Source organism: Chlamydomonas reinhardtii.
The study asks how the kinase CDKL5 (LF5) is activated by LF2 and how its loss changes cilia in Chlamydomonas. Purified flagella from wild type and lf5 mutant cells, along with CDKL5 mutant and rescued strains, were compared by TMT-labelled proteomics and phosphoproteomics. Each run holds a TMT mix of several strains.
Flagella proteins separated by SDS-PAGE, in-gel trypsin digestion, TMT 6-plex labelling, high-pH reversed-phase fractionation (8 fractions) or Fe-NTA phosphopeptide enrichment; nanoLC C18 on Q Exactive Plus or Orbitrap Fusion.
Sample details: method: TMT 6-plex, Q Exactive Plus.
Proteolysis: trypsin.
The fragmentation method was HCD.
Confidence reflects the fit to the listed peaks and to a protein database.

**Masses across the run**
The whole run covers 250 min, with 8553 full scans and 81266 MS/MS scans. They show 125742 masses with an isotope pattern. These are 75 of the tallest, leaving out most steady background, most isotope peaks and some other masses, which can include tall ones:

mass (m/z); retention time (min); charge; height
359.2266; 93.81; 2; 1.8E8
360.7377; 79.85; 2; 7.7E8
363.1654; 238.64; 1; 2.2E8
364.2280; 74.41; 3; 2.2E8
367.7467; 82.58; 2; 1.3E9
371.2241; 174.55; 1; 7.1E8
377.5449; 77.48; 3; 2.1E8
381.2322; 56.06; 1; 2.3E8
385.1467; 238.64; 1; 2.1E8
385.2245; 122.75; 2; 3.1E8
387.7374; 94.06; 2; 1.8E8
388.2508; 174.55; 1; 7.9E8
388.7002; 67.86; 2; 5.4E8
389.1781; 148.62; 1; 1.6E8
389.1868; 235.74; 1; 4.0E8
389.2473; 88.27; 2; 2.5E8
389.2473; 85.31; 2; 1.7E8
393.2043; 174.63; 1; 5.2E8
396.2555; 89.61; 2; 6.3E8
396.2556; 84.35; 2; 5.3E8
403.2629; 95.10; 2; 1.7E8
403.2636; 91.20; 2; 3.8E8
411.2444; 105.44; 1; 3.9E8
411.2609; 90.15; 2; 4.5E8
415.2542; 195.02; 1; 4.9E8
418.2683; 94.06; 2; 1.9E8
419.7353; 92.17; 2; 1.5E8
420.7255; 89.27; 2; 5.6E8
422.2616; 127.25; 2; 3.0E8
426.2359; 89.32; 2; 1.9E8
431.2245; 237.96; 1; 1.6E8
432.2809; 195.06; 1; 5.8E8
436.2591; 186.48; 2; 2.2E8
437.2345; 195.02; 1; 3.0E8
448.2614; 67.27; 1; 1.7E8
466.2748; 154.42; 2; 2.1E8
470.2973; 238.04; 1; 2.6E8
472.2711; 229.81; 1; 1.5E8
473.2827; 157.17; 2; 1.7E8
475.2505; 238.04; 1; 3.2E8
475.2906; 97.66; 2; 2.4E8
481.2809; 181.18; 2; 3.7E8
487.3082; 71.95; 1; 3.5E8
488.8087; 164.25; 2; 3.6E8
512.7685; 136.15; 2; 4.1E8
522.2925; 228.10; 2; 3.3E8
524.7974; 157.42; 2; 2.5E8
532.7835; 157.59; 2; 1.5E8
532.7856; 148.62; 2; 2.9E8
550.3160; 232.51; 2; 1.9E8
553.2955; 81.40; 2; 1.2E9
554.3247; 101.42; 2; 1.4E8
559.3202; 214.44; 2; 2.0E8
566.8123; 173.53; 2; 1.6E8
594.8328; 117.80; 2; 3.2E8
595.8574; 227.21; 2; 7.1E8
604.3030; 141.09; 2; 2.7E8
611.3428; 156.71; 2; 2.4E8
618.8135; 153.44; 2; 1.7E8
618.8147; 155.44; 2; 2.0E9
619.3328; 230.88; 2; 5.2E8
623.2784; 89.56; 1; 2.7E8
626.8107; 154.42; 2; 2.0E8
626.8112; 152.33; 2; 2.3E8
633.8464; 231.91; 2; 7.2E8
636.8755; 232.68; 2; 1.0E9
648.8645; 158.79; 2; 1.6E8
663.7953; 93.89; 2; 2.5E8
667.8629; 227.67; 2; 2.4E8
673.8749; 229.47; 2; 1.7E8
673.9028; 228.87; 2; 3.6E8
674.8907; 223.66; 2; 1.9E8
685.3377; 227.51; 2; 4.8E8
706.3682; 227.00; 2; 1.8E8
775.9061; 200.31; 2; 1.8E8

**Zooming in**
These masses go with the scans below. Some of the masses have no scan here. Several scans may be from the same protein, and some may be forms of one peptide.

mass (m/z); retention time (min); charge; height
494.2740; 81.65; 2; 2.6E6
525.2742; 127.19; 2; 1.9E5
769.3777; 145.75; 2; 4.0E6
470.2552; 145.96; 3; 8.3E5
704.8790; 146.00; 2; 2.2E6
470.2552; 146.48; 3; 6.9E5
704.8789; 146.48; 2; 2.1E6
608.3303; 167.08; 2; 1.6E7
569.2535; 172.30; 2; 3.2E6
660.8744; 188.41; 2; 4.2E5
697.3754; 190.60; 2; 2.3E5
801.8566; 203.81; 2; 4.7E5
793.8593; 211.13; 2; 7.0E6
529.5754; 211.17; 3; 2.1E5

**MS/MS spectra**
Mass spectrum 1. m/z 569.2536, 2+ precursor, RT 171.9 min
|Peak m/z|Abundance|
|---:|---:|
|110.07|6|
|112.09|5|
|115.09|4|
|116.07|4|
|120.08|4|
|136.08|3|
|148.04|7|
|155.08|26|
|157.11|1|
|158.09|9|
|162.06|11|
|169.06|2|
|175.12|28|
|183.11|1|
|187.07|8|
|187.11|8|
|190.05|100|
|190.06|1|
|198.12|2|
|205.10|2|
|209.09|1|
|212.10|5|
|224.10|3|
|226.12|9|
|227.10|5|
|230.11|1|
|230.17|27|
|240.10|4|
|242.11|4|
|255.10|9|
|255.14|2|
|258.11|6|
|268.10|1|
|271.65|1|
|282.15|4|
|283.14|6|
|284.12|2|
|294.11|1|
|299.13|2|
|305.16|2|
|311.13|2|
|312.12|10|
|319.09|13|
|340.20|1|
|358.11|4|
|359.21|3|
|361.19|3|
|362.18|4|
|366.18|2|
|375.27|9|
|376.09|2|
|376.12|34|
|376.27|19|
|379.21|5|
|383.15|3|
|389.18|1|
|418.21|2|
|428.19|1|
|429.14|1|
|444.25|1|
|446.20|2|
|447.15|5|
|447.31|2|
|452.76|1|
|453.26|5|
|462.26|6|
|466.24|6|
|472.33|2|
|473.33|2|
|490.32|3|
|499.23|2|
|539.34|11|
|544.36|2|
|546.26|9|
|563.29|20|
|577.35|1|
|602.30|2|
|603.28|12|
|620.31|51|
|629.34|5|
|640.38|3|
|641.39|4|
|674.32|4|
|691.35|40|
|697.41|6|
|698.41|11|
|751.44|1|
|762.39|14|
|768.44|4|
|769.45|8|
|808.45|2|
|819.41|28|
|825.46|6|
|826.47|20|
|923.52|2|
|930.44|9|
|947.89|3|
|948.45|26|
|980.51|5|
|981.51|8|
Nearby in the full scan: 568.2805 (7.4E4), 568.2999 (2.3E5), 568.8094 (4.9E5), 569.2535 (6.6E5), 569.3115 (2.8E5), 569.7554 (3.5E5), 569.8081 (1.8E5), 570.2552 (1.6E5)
Ions assigned:
  175.12 y1+ +R
  379.21 y3+ +GF
  466.24 y4+ +S
  563.29 y5+ +P
  282.15 y5++
  620.31 y6+ +G
  691.35 y7+ +A
  762.39 y8+ +A
  819.41 y9+ +G
  948.45 y10+ +E
  190.05 b1+ +[Acetyl]-M[Oxidation]
  319.09 b2+ +E
  376.12 b3+ +G
  447.15 b4+ +A
  157.11 y1-H2O+
  158.09 y1-NH3+
  305.16 y2-NH3+
  362.18 y3-NH3+
  546.26 y5-NH3+
  602.30 y6-H2O+
  603.28 y6-NH3+
  674.32 y7-NH3+
  930.44 y10-H2O+
  255.10 b2-CH4SO+
  312.12 b3-CH4SO+
  358.11 b3-H2O+
  383.15 b4-CH4SO+
  429.14 b4-H2O+
  162.06 a1+
  155.08 internal GP
  169.06 internal EG-H2O
  187.07 internal EG
  205.10 internal GF
  224.10 internal GPS-H2O
  226.12 internal AGP
  240.10 internal EGA-H2O
  242.11 internal GPS
  258.11 internal EGA
  299.13 internal GPSG
  389.18 internal PSGF
  112.09 immonium R-NH3
  120.08 immonium F
Peptide: [Acetyl]-M[Oxidation]EGAAGPSGFR
Posterior probability: 99%

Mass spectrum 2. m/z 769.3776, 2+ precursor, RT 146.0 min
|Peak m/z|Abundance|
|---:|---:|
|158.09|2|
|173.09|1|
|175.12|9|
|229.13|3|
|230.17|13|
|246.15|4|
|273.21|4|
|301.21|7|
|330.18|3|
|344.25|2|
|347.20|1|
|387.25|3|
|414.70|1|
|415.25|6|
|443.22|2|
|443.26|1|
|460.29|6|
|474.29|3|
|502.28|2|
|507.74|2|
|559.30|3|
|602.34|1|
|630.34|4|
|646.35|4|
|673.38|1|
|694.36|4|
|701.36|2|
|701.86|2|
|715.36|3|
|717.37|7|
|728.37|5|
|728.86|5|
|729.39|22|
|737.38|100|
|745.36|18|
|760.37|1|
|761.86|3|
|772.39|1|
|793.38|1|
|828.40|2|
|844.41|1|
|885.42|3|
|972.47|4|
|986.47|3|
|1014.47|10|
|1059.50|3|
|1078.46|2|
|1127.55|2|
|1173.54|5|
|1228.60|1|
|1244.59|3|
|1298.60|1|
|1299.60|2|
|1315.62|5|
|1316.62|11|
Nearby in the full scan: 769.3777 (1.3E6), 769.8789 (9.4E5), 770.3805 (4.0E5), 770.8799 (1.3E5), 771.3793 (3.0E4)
Ions assigned:
  175.12 y1+ +R
  246.15 y2+ +A
  347.20 y3+ +T
  460.29 y4+ +L
  646.35 y6+ +GE
  793.38 y7+ +M[Oxidation]
  301.21 b1+ +[TMT6plex]-A
  415.25 b2+ +N
  502.28 b3+ +S
  559.30 b4+ +G
  630.34 b5+ +A
  745.36 b6+ +D
  1078.46 b9+ +M[Oxidation]GE
  158.09 y1-NH3+
  229.13 y2-NH3+
  330.18 y3-NH3+
  443.26 y4-NH3+
  729.39 y7-CH4SO+
  844.41 y8-CH4SO+
  972.47 y10-CH4SO+
  1059.50 y11-CH4SO+
  828.40 b7-CH4SO+
  885.42 b8-CH4SO+
  1014.47 b9-CH4SO+
  1127.55 b10-CH4SO+
  1173.54 b10-H2O+
  1228.60 b11-CH4SO+
  273.21 a1+
  387.25 a2+
  474.29 a3+
  602.34 a5+
  717.37 a6+
  737.38 precursor-CH4SO++
  760.37 precursor-H2O++
  230.17 cleaved tag
Peptide: [TMT6plex]-ANSGADM[Oxidation]GELTAR
Posterior probability: 99%

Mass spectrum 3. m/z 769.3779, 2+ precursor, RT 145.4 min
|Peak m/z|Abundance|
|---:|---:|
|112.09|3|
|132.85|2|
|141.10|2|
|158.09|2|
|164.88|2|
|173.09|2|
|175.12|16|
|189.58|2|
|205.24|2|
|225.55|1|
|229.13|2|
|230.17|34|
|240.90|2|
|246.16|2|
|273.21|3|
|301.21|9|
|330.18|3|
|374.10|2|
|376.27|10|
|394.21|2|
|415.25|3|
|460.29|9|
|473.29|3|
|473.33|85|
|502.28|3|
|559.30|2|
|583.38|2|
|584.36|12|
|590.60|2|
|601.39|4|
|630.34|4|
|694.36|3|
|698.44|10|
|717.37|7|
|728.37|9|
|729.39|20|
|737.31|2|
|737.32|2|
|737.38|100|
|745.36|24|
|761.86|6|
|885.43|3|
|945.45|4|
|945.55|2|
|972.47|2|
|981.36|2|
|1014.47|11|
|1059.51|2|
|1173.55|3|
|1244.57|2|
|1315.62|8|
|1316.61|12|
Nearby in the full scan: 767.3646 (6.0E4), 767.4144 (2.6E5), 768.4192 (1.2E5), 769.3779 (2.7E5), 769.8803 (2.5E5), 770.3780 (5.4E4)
Same precursor as scan 2. Shared peaks include that scan's b2+, b3+, b4+, b5+, b6+, y1+, y2+ and y4+.
Ions assigned:
  175.12 y1+ +R
  246.16 y2+ +A
  460.29 y4+ +LT
  301.21 b1+ +[TMT6plex]-A
  415.25 b2+ +N
  502.28 b3+ +S
  559.30 b4+ +G
  630.34 b5+ +A
  745.36 b6+ +D
  158.09 y1-NH3+
  229.13 y2-NH3+
  330.18 y3-NH3+
  729.39 y7-CH4SO+
  972.47 y10-CH4SO+
  1059.51 y11-CH4SO+
  1173.55 y12-CH4SO+
  885.43 b8-CH4SO+
  1014.47 b9-CH4SO+
  273.21 a1+
  717.37 a6+
  737.38 precursor-CH4SO++
  112.09 immonium R-NH3
  230.17 cleaved tag
Peptide: [TMT6plex]-ANSGADM[Oxidation]GELTAR
Posterior probability: 99%

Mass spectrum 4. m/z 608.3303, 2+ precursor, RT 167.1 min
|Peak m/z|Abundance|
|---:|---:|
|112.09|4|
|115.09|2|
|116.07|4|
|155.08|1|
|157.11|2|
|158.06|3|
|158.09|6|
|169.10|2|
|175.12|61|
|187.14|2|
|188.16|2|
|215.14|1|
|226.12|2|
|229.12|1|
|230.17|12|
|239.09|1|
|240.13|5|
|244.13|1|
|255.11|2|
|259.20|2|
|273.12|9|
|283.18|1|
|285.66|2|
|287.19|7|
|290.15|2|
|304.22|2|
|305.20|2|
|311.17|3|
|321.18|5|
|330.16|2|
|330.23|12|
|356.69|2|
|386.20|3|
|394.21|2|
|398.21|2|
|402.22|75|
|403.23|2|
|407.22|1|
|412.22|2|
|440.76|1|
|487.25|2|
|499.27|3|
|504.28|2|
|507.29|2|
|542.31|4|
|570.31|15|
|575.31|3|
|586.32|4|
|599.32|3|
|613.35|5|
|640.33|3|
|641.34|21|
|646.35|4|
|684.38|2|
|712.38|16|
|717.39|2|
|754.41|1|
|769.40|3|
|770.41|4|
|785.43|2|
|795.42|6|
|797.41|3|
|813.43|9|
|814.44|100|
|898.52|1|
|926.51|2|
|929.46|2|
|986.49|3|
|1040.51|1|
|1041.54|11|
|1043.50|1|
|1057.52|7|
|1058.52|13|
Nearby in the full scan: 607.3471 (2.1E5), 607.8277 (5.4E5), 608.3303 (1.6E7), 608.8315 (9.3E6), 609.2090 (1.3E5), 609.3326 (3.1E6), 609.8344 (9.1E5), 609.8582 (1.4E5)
Ions assigned:
  175.12 y1+ +R
  290.15 y2+ +D
  403.23 y3+ +L
  504.28 y4+ +T
  575.31 y5+ +A
  646.35 y6+ +A
  717.39 y7+ +A
  814.44 y8+ +P
  929.46 y9+ +D
  287.19 b1+ +[TMT6plex]-G
  402.22 b2+ +D
  499.27 b3+ +P
  570.31 b4+ +A
  641.34 b5+ +A
  712.38 b6+ +A
  813.43 b7+ +T
  926.51 b8+ +L
  1041.54 b9+ +D
  157.11 y1-H2O+
  158.09 y1-NH3+
  273.12 y2-NH3+
  386.20 y3-NH3+
  487.25 y4-NH3+
  797.41 y8-NH3+
  795.42 b7-H2O+
  259.20 a1+
  542.31 a4+
  613.35 a5+
  684.38 a6+
  785.43 a7+
  898.52 a8+
  599.32 precursor-H2O++
  169.10 internal PA
  187.14 internal TL-CO
  215.14 internal TL
  226.12 internal AAT-H2O
  229.12 internal LD
  240.13 internal PAA
  244.13 internal AAT
  311.17 internal PAAA
  330.16 internal TLD
  412.22 internal PAAAT
  112.09 immonium R-NH3
  230.17 cleaved tag
Peptide: [TMT6plex]-GDPAAATLDR
Posterior probability: 99%

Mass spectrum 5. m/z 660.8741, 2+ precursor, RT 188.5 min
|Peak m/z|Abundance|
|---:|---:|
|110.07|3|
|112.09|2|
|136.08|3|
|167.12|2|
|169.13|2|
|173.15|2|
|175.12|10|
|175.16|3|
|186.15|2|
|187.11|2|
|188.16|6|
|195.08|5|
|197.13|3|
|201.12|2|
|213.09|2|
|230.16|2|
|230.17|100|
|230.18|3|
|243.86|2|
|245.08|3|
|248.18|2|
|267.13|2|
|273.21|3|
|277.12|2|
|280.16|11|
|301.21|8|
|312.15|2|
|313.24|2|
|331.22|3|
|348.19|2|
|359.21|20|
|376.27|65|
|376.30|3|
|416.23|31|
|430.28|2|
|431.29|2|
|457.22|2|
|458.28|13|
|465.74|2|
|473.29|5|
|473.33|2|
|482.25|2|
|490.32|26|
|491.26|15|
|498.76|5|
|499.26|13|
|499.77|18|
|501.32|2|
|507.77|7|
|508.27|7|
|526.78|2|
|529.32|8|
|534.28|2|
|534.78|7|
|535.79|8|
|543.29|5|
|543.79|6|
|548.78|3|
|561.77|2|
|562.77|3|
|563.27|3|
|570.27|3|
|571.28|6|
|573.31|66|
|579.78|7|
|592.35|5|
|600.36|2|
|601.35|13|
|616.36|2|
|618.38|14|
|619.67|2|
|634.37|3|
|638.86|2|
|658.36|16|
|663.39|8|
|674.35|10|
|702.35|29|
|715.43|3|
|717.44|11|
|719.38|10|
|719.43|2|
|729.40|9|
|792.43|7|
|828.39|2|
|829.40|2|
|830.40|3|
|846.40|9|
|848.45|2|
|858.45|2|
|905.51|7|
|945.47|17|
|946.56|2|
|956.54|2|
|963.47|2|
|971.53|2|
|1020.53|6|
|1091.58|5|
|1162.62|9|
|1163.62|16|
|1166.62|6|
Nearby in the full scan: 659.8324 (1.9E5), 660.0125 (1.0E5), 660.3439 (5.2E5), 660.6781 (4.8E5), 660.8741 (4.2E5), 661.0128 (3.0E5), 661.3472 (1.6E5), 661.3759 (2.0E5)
Ions assigned:
  376.27 y1+ +K[TMT6plex]
  592.35 y3+ +TD
  663.39 y4+ +A
  792.43 y5+ +E
  905.51 y6+ +L
  1020.53 y7+ +D
  301.21 b1+ +[TMT6plex]-A
  416.23 b2+ +D
  529.32 b3+ +L
  658.36 b4+ +E
  729.40 b5+ +A
  945.47 b7+ +TD
  473.29 y2-H2O+
  273.21 a1+
  501.32 a3+
  230.17 cleaved tag
Peptide: [TMT6plex]-ADLEATDK[TMT6plex]
Posterior probability: 99%

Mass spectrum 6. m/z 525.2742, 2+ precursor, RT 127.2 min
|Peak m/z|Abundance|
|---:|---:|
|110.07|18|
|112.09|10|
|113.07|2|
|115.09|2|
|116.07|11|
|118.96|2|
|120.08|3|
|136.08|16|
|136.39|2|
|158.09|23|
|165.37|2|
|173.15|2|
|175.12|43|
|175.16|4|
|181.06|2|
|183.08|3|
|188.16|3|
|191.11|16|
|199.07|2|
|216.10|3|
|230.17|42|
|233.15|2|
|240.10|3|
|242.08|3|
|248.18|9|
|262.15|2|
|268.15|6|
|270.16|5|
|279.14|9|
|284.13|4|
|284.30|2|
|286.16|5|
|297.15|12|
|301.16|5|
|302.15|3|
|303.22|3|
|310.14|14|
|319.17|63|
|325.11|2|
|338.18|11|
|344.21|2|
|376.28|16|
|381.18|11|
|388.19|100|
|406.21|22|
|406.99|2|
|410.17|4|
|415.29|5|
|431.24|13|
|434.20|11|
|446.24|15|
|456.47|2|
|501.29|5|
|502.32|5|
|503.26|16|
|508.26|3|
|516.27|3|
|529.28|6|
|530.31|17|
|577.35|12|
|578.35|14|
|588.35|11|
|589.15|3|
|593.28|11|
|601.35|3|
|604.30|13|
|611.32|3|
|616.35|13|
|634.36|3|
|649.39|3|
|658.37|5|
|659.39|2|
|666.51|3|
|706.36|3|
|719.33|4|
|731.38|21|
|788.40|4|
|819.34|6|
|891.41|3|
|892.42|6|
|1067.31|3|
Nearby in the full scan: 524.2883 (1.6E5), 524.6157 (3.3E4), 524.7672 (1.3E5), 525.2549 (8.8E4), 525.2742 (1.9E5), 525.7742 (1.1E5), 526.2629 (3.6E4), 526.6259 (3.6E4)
Ions assigned:
  175.12 y1+ +R
  262.15 y2+ +S
  319.17 y3+ +G
  434.20 y4+ +D
  604.30 y6+ +GL
  719.33 y7+ +D
  446.24 b2+ +[TMT6plex]-TD
  503.26 b3+ +G
  616.35 b4+ +L
  731.38 b5+ +D
  788.40 b6+ +G
  158.09 y1-NH3+
  301.16 y3-H2O+
  302.15 y3-NH3+
  303.22 a1+
  588.35 a4+
  516.27 precursor-H2O++
  112.09 immonium R-NH3
  230.17 cleaved tag
Peptide: [TMT6plex]-TDGLDGSR
Posterior probability: 99%

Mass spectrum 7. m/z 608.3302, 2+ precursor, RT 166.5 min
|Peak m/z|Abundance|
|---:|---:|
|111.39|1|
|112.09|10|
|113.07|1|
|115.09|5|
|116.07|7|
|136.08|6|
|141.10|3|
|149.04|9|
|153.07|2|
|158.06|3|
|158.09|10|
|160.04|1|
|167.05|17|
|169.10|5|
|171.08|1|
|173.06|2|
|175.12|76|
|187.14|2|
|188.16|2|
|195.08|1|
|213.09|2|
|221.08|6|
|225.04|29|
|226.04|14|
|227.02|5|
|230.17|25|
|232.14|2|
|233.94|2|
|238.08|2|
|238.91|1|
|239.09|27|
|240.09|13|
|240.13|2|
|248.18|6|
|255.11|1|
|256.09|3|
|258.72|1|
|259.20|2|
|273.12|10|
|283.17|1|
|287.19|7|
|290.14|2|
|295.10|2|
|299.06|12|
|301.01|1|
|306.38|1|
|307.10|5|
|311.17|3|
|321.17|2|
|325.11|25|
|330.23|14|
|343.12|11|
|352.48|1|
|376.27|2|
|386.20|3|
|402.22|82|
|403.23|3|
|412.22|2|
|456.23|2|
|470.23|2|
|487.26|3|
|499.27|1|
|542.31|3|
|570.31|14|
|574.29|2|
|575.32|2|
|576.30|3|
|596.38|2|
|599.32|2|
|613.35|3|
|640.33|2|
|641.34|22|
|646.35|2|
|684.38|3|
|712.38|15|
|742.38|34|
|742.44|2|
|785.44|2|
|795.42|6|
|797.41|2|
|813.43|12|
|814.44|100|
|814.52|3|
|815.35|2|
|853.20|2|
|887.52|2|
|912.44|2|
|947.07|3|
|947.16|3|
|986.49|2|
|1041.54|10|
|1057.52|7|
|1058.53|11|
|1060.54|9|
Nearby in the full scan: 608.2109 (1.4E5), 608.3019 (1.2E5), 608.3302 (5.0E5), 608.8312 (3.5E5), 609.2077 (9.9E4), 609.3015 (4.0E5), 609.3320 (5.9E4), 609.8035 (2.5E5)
Same precursor as scan 4. Recurring here: that scan's b7+, b9+, y1+, y2+, y3+, y5+, y6+ and y8+.
Ions assigned:
  175.12 y1+ +R
  290.14 y2+ +D
  403.23 y3+ +L
  575.32 y5+ +AT
  646.35 y6+ +A
  814.44 y8+ +PA
  287.19 b1+ +[TMT6plex]-G
  402.22 b2+ +D
  499.27 b3+ +P
  570.31 b4+ +A
  641.34 b5+ +A
  712.38 b6+ +A
  813.43 b7+ +T
  1041.54 b9+ +LD
  158.09 y1-NH3+
  273.12 y2-NH3+
  386.20 y3-NH3+
  797.41 y8-NH3+
  912.44 y9-NH3+
  795.42 b7-H2O+
  259.20 a1+
  542.31 a4+
  613.35 a5+
  684.38 a6+
  785.44 a7+
  599.32 precursor-H2O++
  141.10 internal PA-CO
  169.10 internal PA
  213.09 internal DP
  240.13 internal PAA
  311.17 internal PAAA
  412.22 internal PAAAT
  112.09 immonium R-NH3
  230.17 cleaved tag
Peptide: [TMT6plex]-GDPAAATLDR
Posterior probability: 99%

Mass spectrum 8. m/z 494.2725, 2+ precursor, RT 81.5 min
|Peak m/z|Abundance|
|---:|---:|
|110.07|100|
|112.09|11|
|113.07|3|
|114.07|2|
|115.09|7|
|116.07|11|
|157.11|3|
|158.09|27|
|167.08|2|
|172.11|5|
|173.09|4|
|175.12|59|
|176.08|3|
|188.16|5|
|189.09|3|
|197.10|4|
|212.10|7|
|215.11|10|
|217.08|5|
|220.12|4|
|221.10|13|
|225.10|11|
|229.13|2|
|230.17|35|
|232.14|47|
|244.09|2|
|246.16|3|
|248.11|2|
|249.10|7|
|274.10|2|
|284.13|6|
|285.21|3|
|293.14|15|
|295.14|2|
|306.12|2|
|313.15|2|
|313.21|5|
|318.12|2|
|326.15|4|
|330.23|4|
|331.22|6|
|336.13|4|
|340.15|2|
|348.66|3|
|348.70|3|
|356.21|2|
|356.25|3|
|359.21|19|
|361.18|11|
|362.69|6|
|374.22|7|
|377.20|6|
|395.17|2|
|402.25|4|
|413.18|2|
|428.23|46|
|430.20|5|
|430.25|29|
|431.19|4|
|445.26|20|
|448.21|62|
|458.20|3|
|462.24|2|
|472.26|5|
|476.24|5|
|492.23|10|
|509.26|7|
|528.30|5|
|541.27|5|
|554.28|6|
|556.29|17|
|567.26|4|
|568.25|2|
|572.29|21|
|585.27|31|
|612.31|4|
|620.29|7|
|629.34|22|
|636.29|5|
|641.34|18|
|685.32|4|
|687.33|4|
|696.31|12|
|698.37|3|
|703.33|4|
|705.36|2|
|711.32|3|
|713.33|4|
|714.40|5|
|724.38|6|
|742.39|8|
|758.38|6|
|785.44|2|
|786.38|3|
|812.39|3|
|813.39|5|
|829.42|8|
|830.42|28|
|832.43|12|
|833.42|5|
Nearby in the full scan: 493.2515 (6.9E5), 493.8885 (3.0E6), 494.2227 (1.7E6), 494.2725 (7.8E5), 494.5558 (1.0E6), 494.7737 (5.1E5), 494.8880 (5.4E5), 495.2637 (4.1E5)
Ions assigned:
  175.12 y1+ +R
  246.16 y2+ +A
  629.34 y6+
  359.21 b1+ +[TMT6plex]-E
  430.25 b2+ +A
  641.34 b4+ +PN
  742.39 b5+ +T
  157.11 y1-H2O+
  158.09 y1-NH3+
  229.13 y2-NH3+
  541.27 y5-NH3+
  612.31 y6-NH3+
  724.38 b5-H2O+
  331.22 a1+
  402.25 a2+
  714.40 a5+
  295.14 internal PNT-H2O
  313.15 internal PNT
  112.09 immonium R-NH3
  230.17 cleaved tag
Peptide: [TMT6plex]-EAPNTAR
Posterior probability: 65%
Likely also present: [TMT6plex]-M[Oxidation]DQM[Oxidation]QHSEGR/3 at m/z 493.89, with y2+ 232.14, y3+ 361.18, y4+ 448.21, b2+ 492.23, y5+ 585.27, b3+ 620.29, y6+ 713.33

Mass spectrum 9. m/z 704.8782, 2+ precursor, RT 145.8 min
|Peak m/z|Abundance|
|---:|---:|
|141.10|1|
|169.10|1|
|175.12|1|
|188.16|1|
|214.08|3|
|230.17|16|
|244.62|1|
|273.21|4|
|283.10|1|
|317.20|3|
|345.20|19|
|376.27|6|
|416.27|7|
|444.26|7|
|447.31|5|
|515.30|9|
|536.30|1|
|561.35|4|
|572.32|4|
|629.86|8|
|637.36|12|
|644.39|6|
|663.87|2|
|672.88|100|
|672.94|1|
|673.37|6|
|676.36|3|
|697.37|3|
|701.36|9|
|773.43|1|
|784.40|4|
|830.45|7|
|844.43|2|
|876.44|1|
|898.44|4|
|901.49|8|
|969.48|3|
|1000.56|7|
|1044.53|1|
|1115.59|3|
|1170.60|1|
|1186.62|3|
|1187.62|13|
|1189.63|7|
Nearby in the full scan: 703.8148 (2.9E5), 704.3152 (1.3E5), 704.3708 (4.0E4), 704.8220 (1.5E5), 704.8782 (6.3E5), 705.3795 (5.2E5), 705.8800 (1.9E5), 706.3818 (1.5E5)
Ions assigned:
  376.27 y1+ +K[TMT6plex]
  447.31 y2+ +A
  561.35 y3+ +N
  345.20 b1+ +[TMT6plex]-D
  444.26 b2+ +V
  515.30 b3+ +A
  572.32 b4+ +G
  701.36 b5+ +E
  644.39 y4-CH4SO+
  773.43 y5-CH4SO+
  830.45 y6-CH4SO+
  876.44 y6-H2O+
  901.49 y7-CH4SO+
  1000.56 y8-CH4SO+
  784.40 b6-CH4SO+
  898.44 b7-CH4SO+
  969.48 b8-CH4SO+
  317.20 a1+
  416.27 a2+
  673.37 a5+
  672.88 precursor-CH4SO++
  230.17 cleaved tag
Peptide: [TMT6plex]-DVAGEM[Oxidation]NAK[TMT6plex]
Posterior probability: 99%

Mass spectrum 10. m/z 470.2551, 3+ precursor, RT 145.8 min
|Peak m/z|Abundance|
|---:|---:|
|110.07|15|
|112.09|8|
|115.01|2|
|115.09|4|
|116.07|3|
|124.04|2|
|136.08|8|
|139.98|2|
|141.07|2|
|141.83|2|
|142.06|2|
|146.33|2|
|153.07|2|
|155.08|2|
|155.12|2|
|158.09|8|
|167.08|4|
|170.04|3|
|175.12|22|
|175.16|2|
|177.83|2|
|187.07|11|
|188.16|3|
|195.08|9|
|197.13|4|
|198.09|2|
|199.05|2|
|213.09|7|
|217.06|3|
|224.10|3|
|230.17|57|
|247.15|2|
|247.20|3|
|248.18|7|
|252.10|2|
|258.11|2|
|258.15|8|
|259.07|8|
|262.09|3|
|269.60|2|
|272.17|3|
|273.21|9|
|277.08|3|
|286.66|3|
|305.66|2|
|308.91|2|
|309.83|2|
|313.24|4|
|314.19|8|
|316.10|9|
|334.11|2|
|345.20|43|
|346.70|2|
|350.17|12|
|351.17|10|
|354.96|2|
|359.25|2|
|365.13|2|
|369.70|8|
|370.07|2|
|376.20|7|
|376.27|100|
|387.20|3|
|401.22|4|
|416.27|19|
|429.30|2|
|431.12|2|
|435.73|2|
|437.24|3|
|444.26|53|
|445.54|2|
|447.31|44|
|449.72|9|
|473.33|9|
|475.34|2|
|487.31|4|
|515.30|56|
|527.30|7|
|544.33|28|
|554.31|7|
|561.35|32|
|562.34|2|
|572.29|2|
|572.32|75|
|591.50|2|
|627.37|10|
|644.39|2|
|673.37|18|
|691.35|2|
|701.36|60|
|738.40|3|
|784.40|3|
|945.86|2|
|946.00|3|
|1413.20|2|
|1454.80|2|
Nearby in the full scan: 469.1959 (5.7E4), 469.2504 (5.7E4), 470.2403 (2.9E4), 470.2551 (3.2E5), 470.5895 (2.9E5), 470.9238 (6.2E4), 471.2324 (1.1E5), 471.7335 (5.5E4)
Same neutral mass as scan 9, at another charge and at about the same time. Recurring here: that scan's b1+, b2+, b3+, b4+, b5+, y1+, y2+ and y3+.
Ions assigned:
  376.27 y1+ +K[TMT6plex]
  447.31 y2+ +A
  561.35 y3+ +N
  345.20 b1+ +[TMT6plex]-D
  444.26 b2+ +V
  515.30 b3+ +A
  572.32 b4+ +G
  701.36 b5+ +E
  359.25 y1-NH3+
  429.30 y2-H2O+
  544.33 y3-NH3+
  644.39 y4-CH4SO+
  554.31 b4-H2O+
  784.40 b6-CH4SO+
  416.27 a2+
  487.31 a3+
  673.37 a5+
  187.07 internal GE
  258.11 internal AGE
  259.07 internal EM[Oxidation]-H2O
  262.09 internal M[Oxidation]N
  277.08 internal EM[Oxidation]
  316.10 internal GEM[Oxidation]-H2O
  334.11 internal GEM[Oxidation]
  230.17 cleaved tag
Peptide: [TMT6plex]-DVAGEM[Oxidation]NAK[TMT6plex]
Posterior probability: 99%

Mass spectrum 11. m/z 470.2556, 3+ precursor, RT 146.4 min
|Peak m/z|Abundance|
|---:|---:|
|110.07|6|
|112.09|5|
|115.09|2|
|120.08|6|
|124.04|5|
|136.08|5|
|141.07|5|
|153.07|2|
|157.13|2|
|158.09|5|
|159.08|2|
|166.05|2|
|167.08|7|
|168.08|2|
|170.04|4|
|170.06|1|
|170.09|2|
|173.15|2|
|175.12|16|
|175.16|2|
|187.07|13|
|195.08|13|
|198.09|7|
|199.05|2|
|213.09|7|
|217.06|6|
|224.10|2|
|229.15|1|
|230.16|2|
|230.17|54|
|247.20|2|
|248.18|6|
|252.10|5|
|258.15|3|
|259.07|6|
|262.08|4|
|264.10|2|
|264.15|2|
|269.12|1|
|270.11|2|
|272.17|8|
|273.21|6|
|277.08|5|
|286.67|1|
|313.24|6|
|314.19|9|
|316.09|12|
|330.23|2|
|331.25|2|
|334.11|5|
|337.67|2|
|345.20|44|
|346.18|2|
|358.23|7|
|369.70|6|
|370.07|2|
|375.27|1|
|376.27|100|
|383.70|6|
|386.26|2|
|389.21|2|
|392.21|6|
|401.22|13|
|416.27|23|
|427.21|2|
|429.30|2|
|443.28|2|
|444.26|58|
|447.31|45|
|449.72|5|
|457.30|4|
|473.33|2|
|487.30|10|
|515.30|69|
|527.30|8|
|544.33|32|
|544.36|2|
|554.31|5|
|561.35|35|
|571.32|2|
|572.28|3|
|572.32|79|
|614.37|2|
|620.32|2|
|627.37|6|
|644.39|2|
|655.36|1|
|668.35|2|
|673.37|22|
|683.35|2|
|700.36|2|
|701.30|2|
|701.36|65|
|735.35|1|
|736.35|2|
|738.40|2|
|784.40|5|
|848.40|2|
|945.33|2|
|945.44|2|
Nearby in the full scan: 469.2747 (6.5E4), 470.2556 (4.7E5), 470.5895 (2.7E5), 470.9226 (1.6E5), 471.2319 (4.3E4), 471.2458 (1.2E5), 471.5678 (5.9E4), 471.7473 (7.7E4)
The same precursor as scan 10. Recurring here: that scan's b1+, b2+, b3+, b4+, b5+, y1+, y2+ and y3+.
Ions assigned:
  376.27 y1+ +K[TMT6plex]
  447.31 y2+ +A
  561.35 y3+ +N
  345.20 b1+ +[TMT6plex]-D
  444.26 b2+ +V
  515.30 b3+ +A
  572.32 b4+ +G
  701.36 b5+ +E
  848.40 b6+ +M[Oxidation]
  429.30 y2-H2O+
  544.33 y3-NH3+
  644.39 y4-CH4SO+
  346.18 y4-NH3++
  554.31 b4-H2O+
  683.35 b5-H2O+
  784.40 b6-CH4SO+
  416.27 a2+
  487.30 a3+
  673.37 a5+
  159.08 internal GE-CO
  187.07 internal GE
  259.07 internal EM[Oxidation]-H2O
  262.08 internal M[Oxidation]N
  277.08 internal EM[Oxidation]
  316.09 internal GEM[Oxidation]-H2O
  334.11 internal GEM[Oxidation]
  230.17 cleaved tag
Peptide: [TMT6plex]-DVAGEM[Oxidation]NAK[TMT6plex]
Posterior probability: 99%

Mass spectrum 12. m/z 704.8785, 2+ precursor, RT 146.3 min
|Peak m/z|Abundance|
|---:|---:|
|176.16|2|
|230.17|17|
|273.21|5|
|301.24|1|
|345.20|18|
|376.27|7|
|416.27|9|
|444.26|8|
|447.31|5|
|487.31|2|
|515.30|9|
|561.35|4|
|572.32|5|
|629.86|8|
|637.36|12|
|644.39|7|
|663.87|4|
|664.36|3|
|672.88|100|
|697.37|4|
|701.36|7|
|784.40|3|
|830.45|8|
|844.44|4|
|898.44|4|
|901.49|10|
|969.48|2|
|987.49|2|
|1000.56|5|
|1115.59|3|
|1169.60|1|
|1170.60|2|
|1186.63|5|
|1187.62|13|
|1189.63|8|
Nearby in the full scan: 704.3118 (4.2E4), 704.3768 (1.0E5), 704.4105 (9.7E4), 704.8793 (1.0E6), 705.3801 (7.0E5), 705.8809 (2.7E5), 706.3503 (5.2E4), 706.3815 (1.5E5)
Same precursor as scan 9. Recurring here: scan 9's b1+, b2+, b3+, b4+, b5+, y1+, y2+ and y3+.
Ions assigned:
  376.27 y1+ +K[TMT6plex]
  447.31 y2+ +A
  561.35 y3+ +N
  345.20 b1+ +[TMT6plex]-D
  444.26 b2+ +V
  515.30 b3+ +A
  572.32 b4+ +G
  701.36 b5+ +E
  644.39 y4-CH4SO+
  830.45 y6-CH4SO+
  901.49 y7-CH4SO+
  1000.56 y8-CH4SO+
  784.40 b6-CH4SO+
  898.44 b7-CH4SO+
  969.48 b8-CH4SO+
  416.27 a2+
  487.31 a3+
  672.88 precursor-CH4SO++
  230.17 cleaved tag
Peptide: [TMT6plex]-DVAGEM[Oxidation]NAK[TMT6plex]
Posterior probability: 99%

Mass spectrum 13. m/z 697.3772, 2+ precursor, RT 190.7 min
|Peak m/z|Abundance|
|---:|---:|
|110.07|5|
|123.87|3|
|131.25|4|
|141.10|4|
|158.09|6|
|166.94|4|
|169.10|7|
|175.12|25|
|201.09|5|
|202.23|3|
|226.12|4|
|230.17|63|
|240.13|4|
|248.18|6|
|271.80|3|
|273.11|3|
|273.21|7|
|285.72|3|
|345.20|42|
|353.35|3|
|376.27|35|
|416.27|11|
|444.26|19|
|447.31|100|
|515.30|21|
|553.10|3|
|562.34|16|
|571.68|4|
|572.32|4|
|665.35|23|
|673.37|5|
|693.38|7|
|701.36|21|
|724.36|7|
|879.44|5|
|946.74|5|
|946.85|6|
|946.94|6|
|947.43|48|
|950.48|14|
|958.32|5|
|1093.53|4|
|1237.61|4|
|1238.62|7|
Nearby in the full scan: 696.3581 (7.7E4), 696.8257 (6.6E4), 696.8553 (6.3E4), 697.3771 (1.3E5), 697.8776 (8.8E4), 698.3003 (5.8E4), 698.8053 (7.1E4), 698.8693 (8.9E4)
Relative to scan 9, this peptide measures about 15.00 Da lighter. Recurring here: that scan's b1+, b2+, b3+, b4+, b5+, y1+ and y2+.
Ions assigned:
  376.27 y1+ +K[TMT6plex]
  447.31 y2+ +A
  562.34 y3+ +N[Deamidated]
  693.38 y4+ +M
  879.44 y6+ +GE
  950.48 y7+ +A
  345.20 b1+ +[TMT6plex]-D
  444.26 b2+ +V
  515.30 b3+ +A
  572.32 b4+ +G
  701.36 b5+ +E
  947.43 b7+ +MN[Deamidated]
  416.27 a2+
  673.37 a5+
  230.17 cleaved tag
Peptide: [TMT6plex]-DVAGEMN[Deamidated]AK[TMT6plex]
Posterior probability: 99%

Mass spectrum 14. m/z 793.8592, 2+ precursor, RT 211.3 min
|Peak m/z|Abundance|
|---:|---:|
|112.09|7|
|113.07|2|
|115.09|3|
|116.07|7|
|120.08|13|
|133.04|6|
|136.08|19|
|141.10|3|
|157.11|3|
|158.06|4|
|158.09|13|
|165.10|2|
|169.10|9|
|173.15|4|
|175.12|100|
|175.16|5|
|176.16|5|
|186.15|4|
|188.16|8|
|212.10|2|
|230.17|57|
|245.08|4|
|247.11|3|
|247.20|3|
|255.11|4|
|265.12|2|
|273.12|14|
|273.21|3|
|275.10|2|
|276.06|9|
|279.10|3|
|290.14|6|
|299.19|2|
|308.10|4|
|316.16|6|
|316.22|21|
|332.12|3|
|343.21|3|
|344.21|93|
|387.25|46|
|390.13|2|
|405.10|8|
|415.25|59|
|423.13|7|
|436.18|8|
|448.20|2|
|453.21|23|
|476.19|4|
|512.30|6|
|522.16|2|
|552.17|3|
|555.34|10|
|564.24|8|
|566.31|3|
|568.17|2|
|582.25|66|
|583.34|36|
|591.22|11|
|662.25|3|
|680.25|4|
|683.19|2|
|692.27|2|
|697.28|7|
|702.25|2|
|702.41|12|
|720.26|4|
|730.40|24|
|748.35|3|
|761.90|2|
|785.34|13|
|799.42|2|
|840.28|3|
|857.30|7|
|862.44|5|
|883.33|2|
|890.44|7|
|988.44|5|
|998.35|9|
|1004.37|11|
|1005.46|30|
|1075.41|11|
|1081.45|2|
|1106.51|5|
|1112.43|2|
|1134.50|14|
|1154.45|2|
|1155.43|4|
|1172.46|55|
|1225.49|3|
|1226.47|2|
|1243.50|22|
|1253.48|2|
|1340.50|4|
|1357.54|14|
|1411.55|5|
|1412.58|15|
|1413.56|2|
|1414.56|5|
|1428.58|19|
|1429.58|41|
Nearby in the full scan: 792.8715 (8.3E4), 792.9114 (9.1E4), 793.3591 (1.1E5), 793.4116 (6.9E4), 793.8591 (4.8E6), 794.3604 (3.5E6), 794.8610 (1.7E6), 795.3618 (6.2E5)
Ions assigned:
  175.12 y1+ +R
  290.14 y2+ +D
  453.21 y3+ +Y
  582.25 y4+ +E
  697.28 y5+ +D
  857.30 y6+ +C[Carbamidomethyl]
  1004.37 y7+ +F
  1075.41 y8+ +A
  1172.46 y9+ +P
  1243.50 y10+ +A
  344.21 b1+ +[TMT6plex]-N
  415.25 b2+ +A
  512.30 b3+ +P
  583.34 b4+ +A
  730.40 b5+ +F
  890.44 b6+ +C[Carbamidomethyl]
  1005.46 b7+ +D
  1134.50 b8+ +E
  157.11 y1-H2O+
  158.09 y1-NH3+
  273.12 y2-NH3+
  436.18 y3-NH3+
  564.24 y4-H2O+
  680.25 y5-NH3+
  840.28 y6-NH3+
  1154.45 y9-H2O+
  1155.43 y9-NH3+
  1225.49 y10-H2O+
  1226.47 y10-NH3+
  566.31 b4-NH3+
  988.44 b7-NH3+
  316.22 a1+
  387.25 a2+
  555.34 a4+
  702.41 a5+
  862.44 a6+
  1106.51 a8+
  785.34 precursor-NH3++
  141.10 internal AP-CO
  169.10 internal AP
  245.08 internal DE
  276.06 internal C[Carbamidomethyl]D
  279.10 internal YD
  308.10 internal FC[Carbamidomethyl]
  316.16 internal PAF
  405.10 internal C[Carbamidomethyl]DE
  423.13 internal FC[Carbamidomethyl]D
  476.19 internal PAFC[Carbamidomethyl]
  552.17 internal FC[Carbamidomethyl]DE
  568.17 internal C[Carbamidomethyl]DEY
  591.22 internal PAFC[Carbamidomethyl]D
  720.26 internal PAFC[Carbamidomethyl]DE
  112.09 immonium R-NH3
  120.08 immonium F
  133.04 immonium C(cam)
  136.08 immonium Y
  230.17 cleaved tag
Peptide: [TMT6plex]-NAPAFC[Carbamidomethyl]DEYDR
Posterior probability: 99%

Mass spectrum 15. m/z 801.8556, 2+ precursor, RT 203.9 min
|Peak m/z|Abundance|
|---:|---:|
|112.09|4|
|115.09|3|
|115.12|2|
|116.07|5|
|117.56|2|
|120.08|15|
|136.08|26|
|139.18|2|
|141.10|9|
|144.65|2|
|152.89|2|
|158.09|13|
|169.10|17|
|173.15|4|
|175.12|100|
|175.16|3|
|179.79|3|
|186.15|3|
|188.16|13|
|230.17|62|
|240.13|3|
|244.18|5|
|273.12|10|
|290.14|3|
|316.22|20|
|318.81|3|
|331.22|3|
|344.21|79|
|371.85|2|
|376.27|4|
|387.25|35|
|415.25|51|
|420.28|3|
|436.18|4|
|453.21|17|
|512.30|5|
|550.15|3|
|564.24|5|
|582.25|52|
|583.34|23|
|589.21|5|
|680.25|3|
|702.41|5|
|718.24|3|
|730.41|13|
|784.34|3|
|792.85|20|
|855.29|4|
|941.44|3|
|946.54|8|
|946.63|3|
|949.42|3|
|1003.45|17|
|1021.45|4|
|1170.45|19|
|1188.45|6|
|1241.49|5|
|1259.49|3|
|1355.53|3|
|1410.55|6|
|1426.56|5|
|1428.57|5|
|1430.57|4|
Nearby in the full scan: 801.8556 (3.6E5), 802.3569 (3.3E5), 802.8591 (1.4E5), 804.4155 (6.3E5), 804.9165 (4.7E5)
Ions assigned: nothing assigned
Peptide: no reliable match

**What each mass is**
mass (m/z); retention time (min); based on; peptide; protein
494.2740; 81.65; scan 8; [TMT6plex]-EAPNTAR (uncertain); non-specific serine/threonine protein kinase (Q6UPR0), if the peptide is right
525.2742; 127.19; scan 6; [TMT6plex]-TDGLDGSR; non-specific serine/threonine protein kinase (Q6UPR0)
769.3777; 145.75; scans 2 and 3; [TMT6plex]-ANSGADM[Oxidation]GELTAR; Uncharacterized protein (A0A2K3CSS5)
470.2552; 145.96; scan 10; [TMT6plex]-DVAGEM[Oxidation]NAK[TMT6plex]; FAP213
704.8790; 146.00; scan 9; [TMT6plex]-DVAGEM[Oxidation]NAK[TMT6plex]; FAP213
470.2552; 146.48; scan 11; [TMT6plex]-DVAGEM[Oxidation]NAK[TMT6plex]; FAP213
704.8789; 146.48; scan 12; [TMT6plex]-DVAGEM[Oxidation]NAK[TMT6plex]; FAP213
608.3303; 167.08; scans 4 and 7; [TMT6plex]-GDPAAATLDR; Uncharacterized protein (A0A2K3CSS5)
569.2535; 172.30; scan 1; [Acetyl]-M[Oxidation]EGAAGPSGFR; FAP213
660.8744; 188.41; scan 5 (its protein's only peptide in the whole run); [TMT6plex]-ADLEATDK[TMT6plex]; Uncharacterized protein (A0A2K3DGV6) (rests on one peptide)
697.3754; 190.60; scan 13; [TMT6plex]-DVAGEMN[Deamidated]AK[TMT6plex]; FAP213
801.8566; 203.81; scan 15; not assigned; -
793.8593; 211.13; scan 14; [TMT6plex]-NAPAFC[Carbamidomethyl]DEYDR; FAP213
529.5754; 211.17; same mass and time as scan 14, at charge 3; [TMT6plex]-NAPAFC[Carbamidomethyl]DEYDR; FAP213

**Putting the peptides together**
- Scans 1, 9, 10, 11, 12, 13 and 14: 3 peptides of Flagellar associated protein (FAP213, A0ABF7PHG4). These scans cover residues 1-11, 60-70 and 74-82 of its 201 residues.
- Scans 2, 3, 4 and 7: 2 peptides of Uncharacterized protein (CHLRE_16g650450v5, A0A2K3CSS5). These scans cover residues 76-85 and 154-166 of its 233 residues.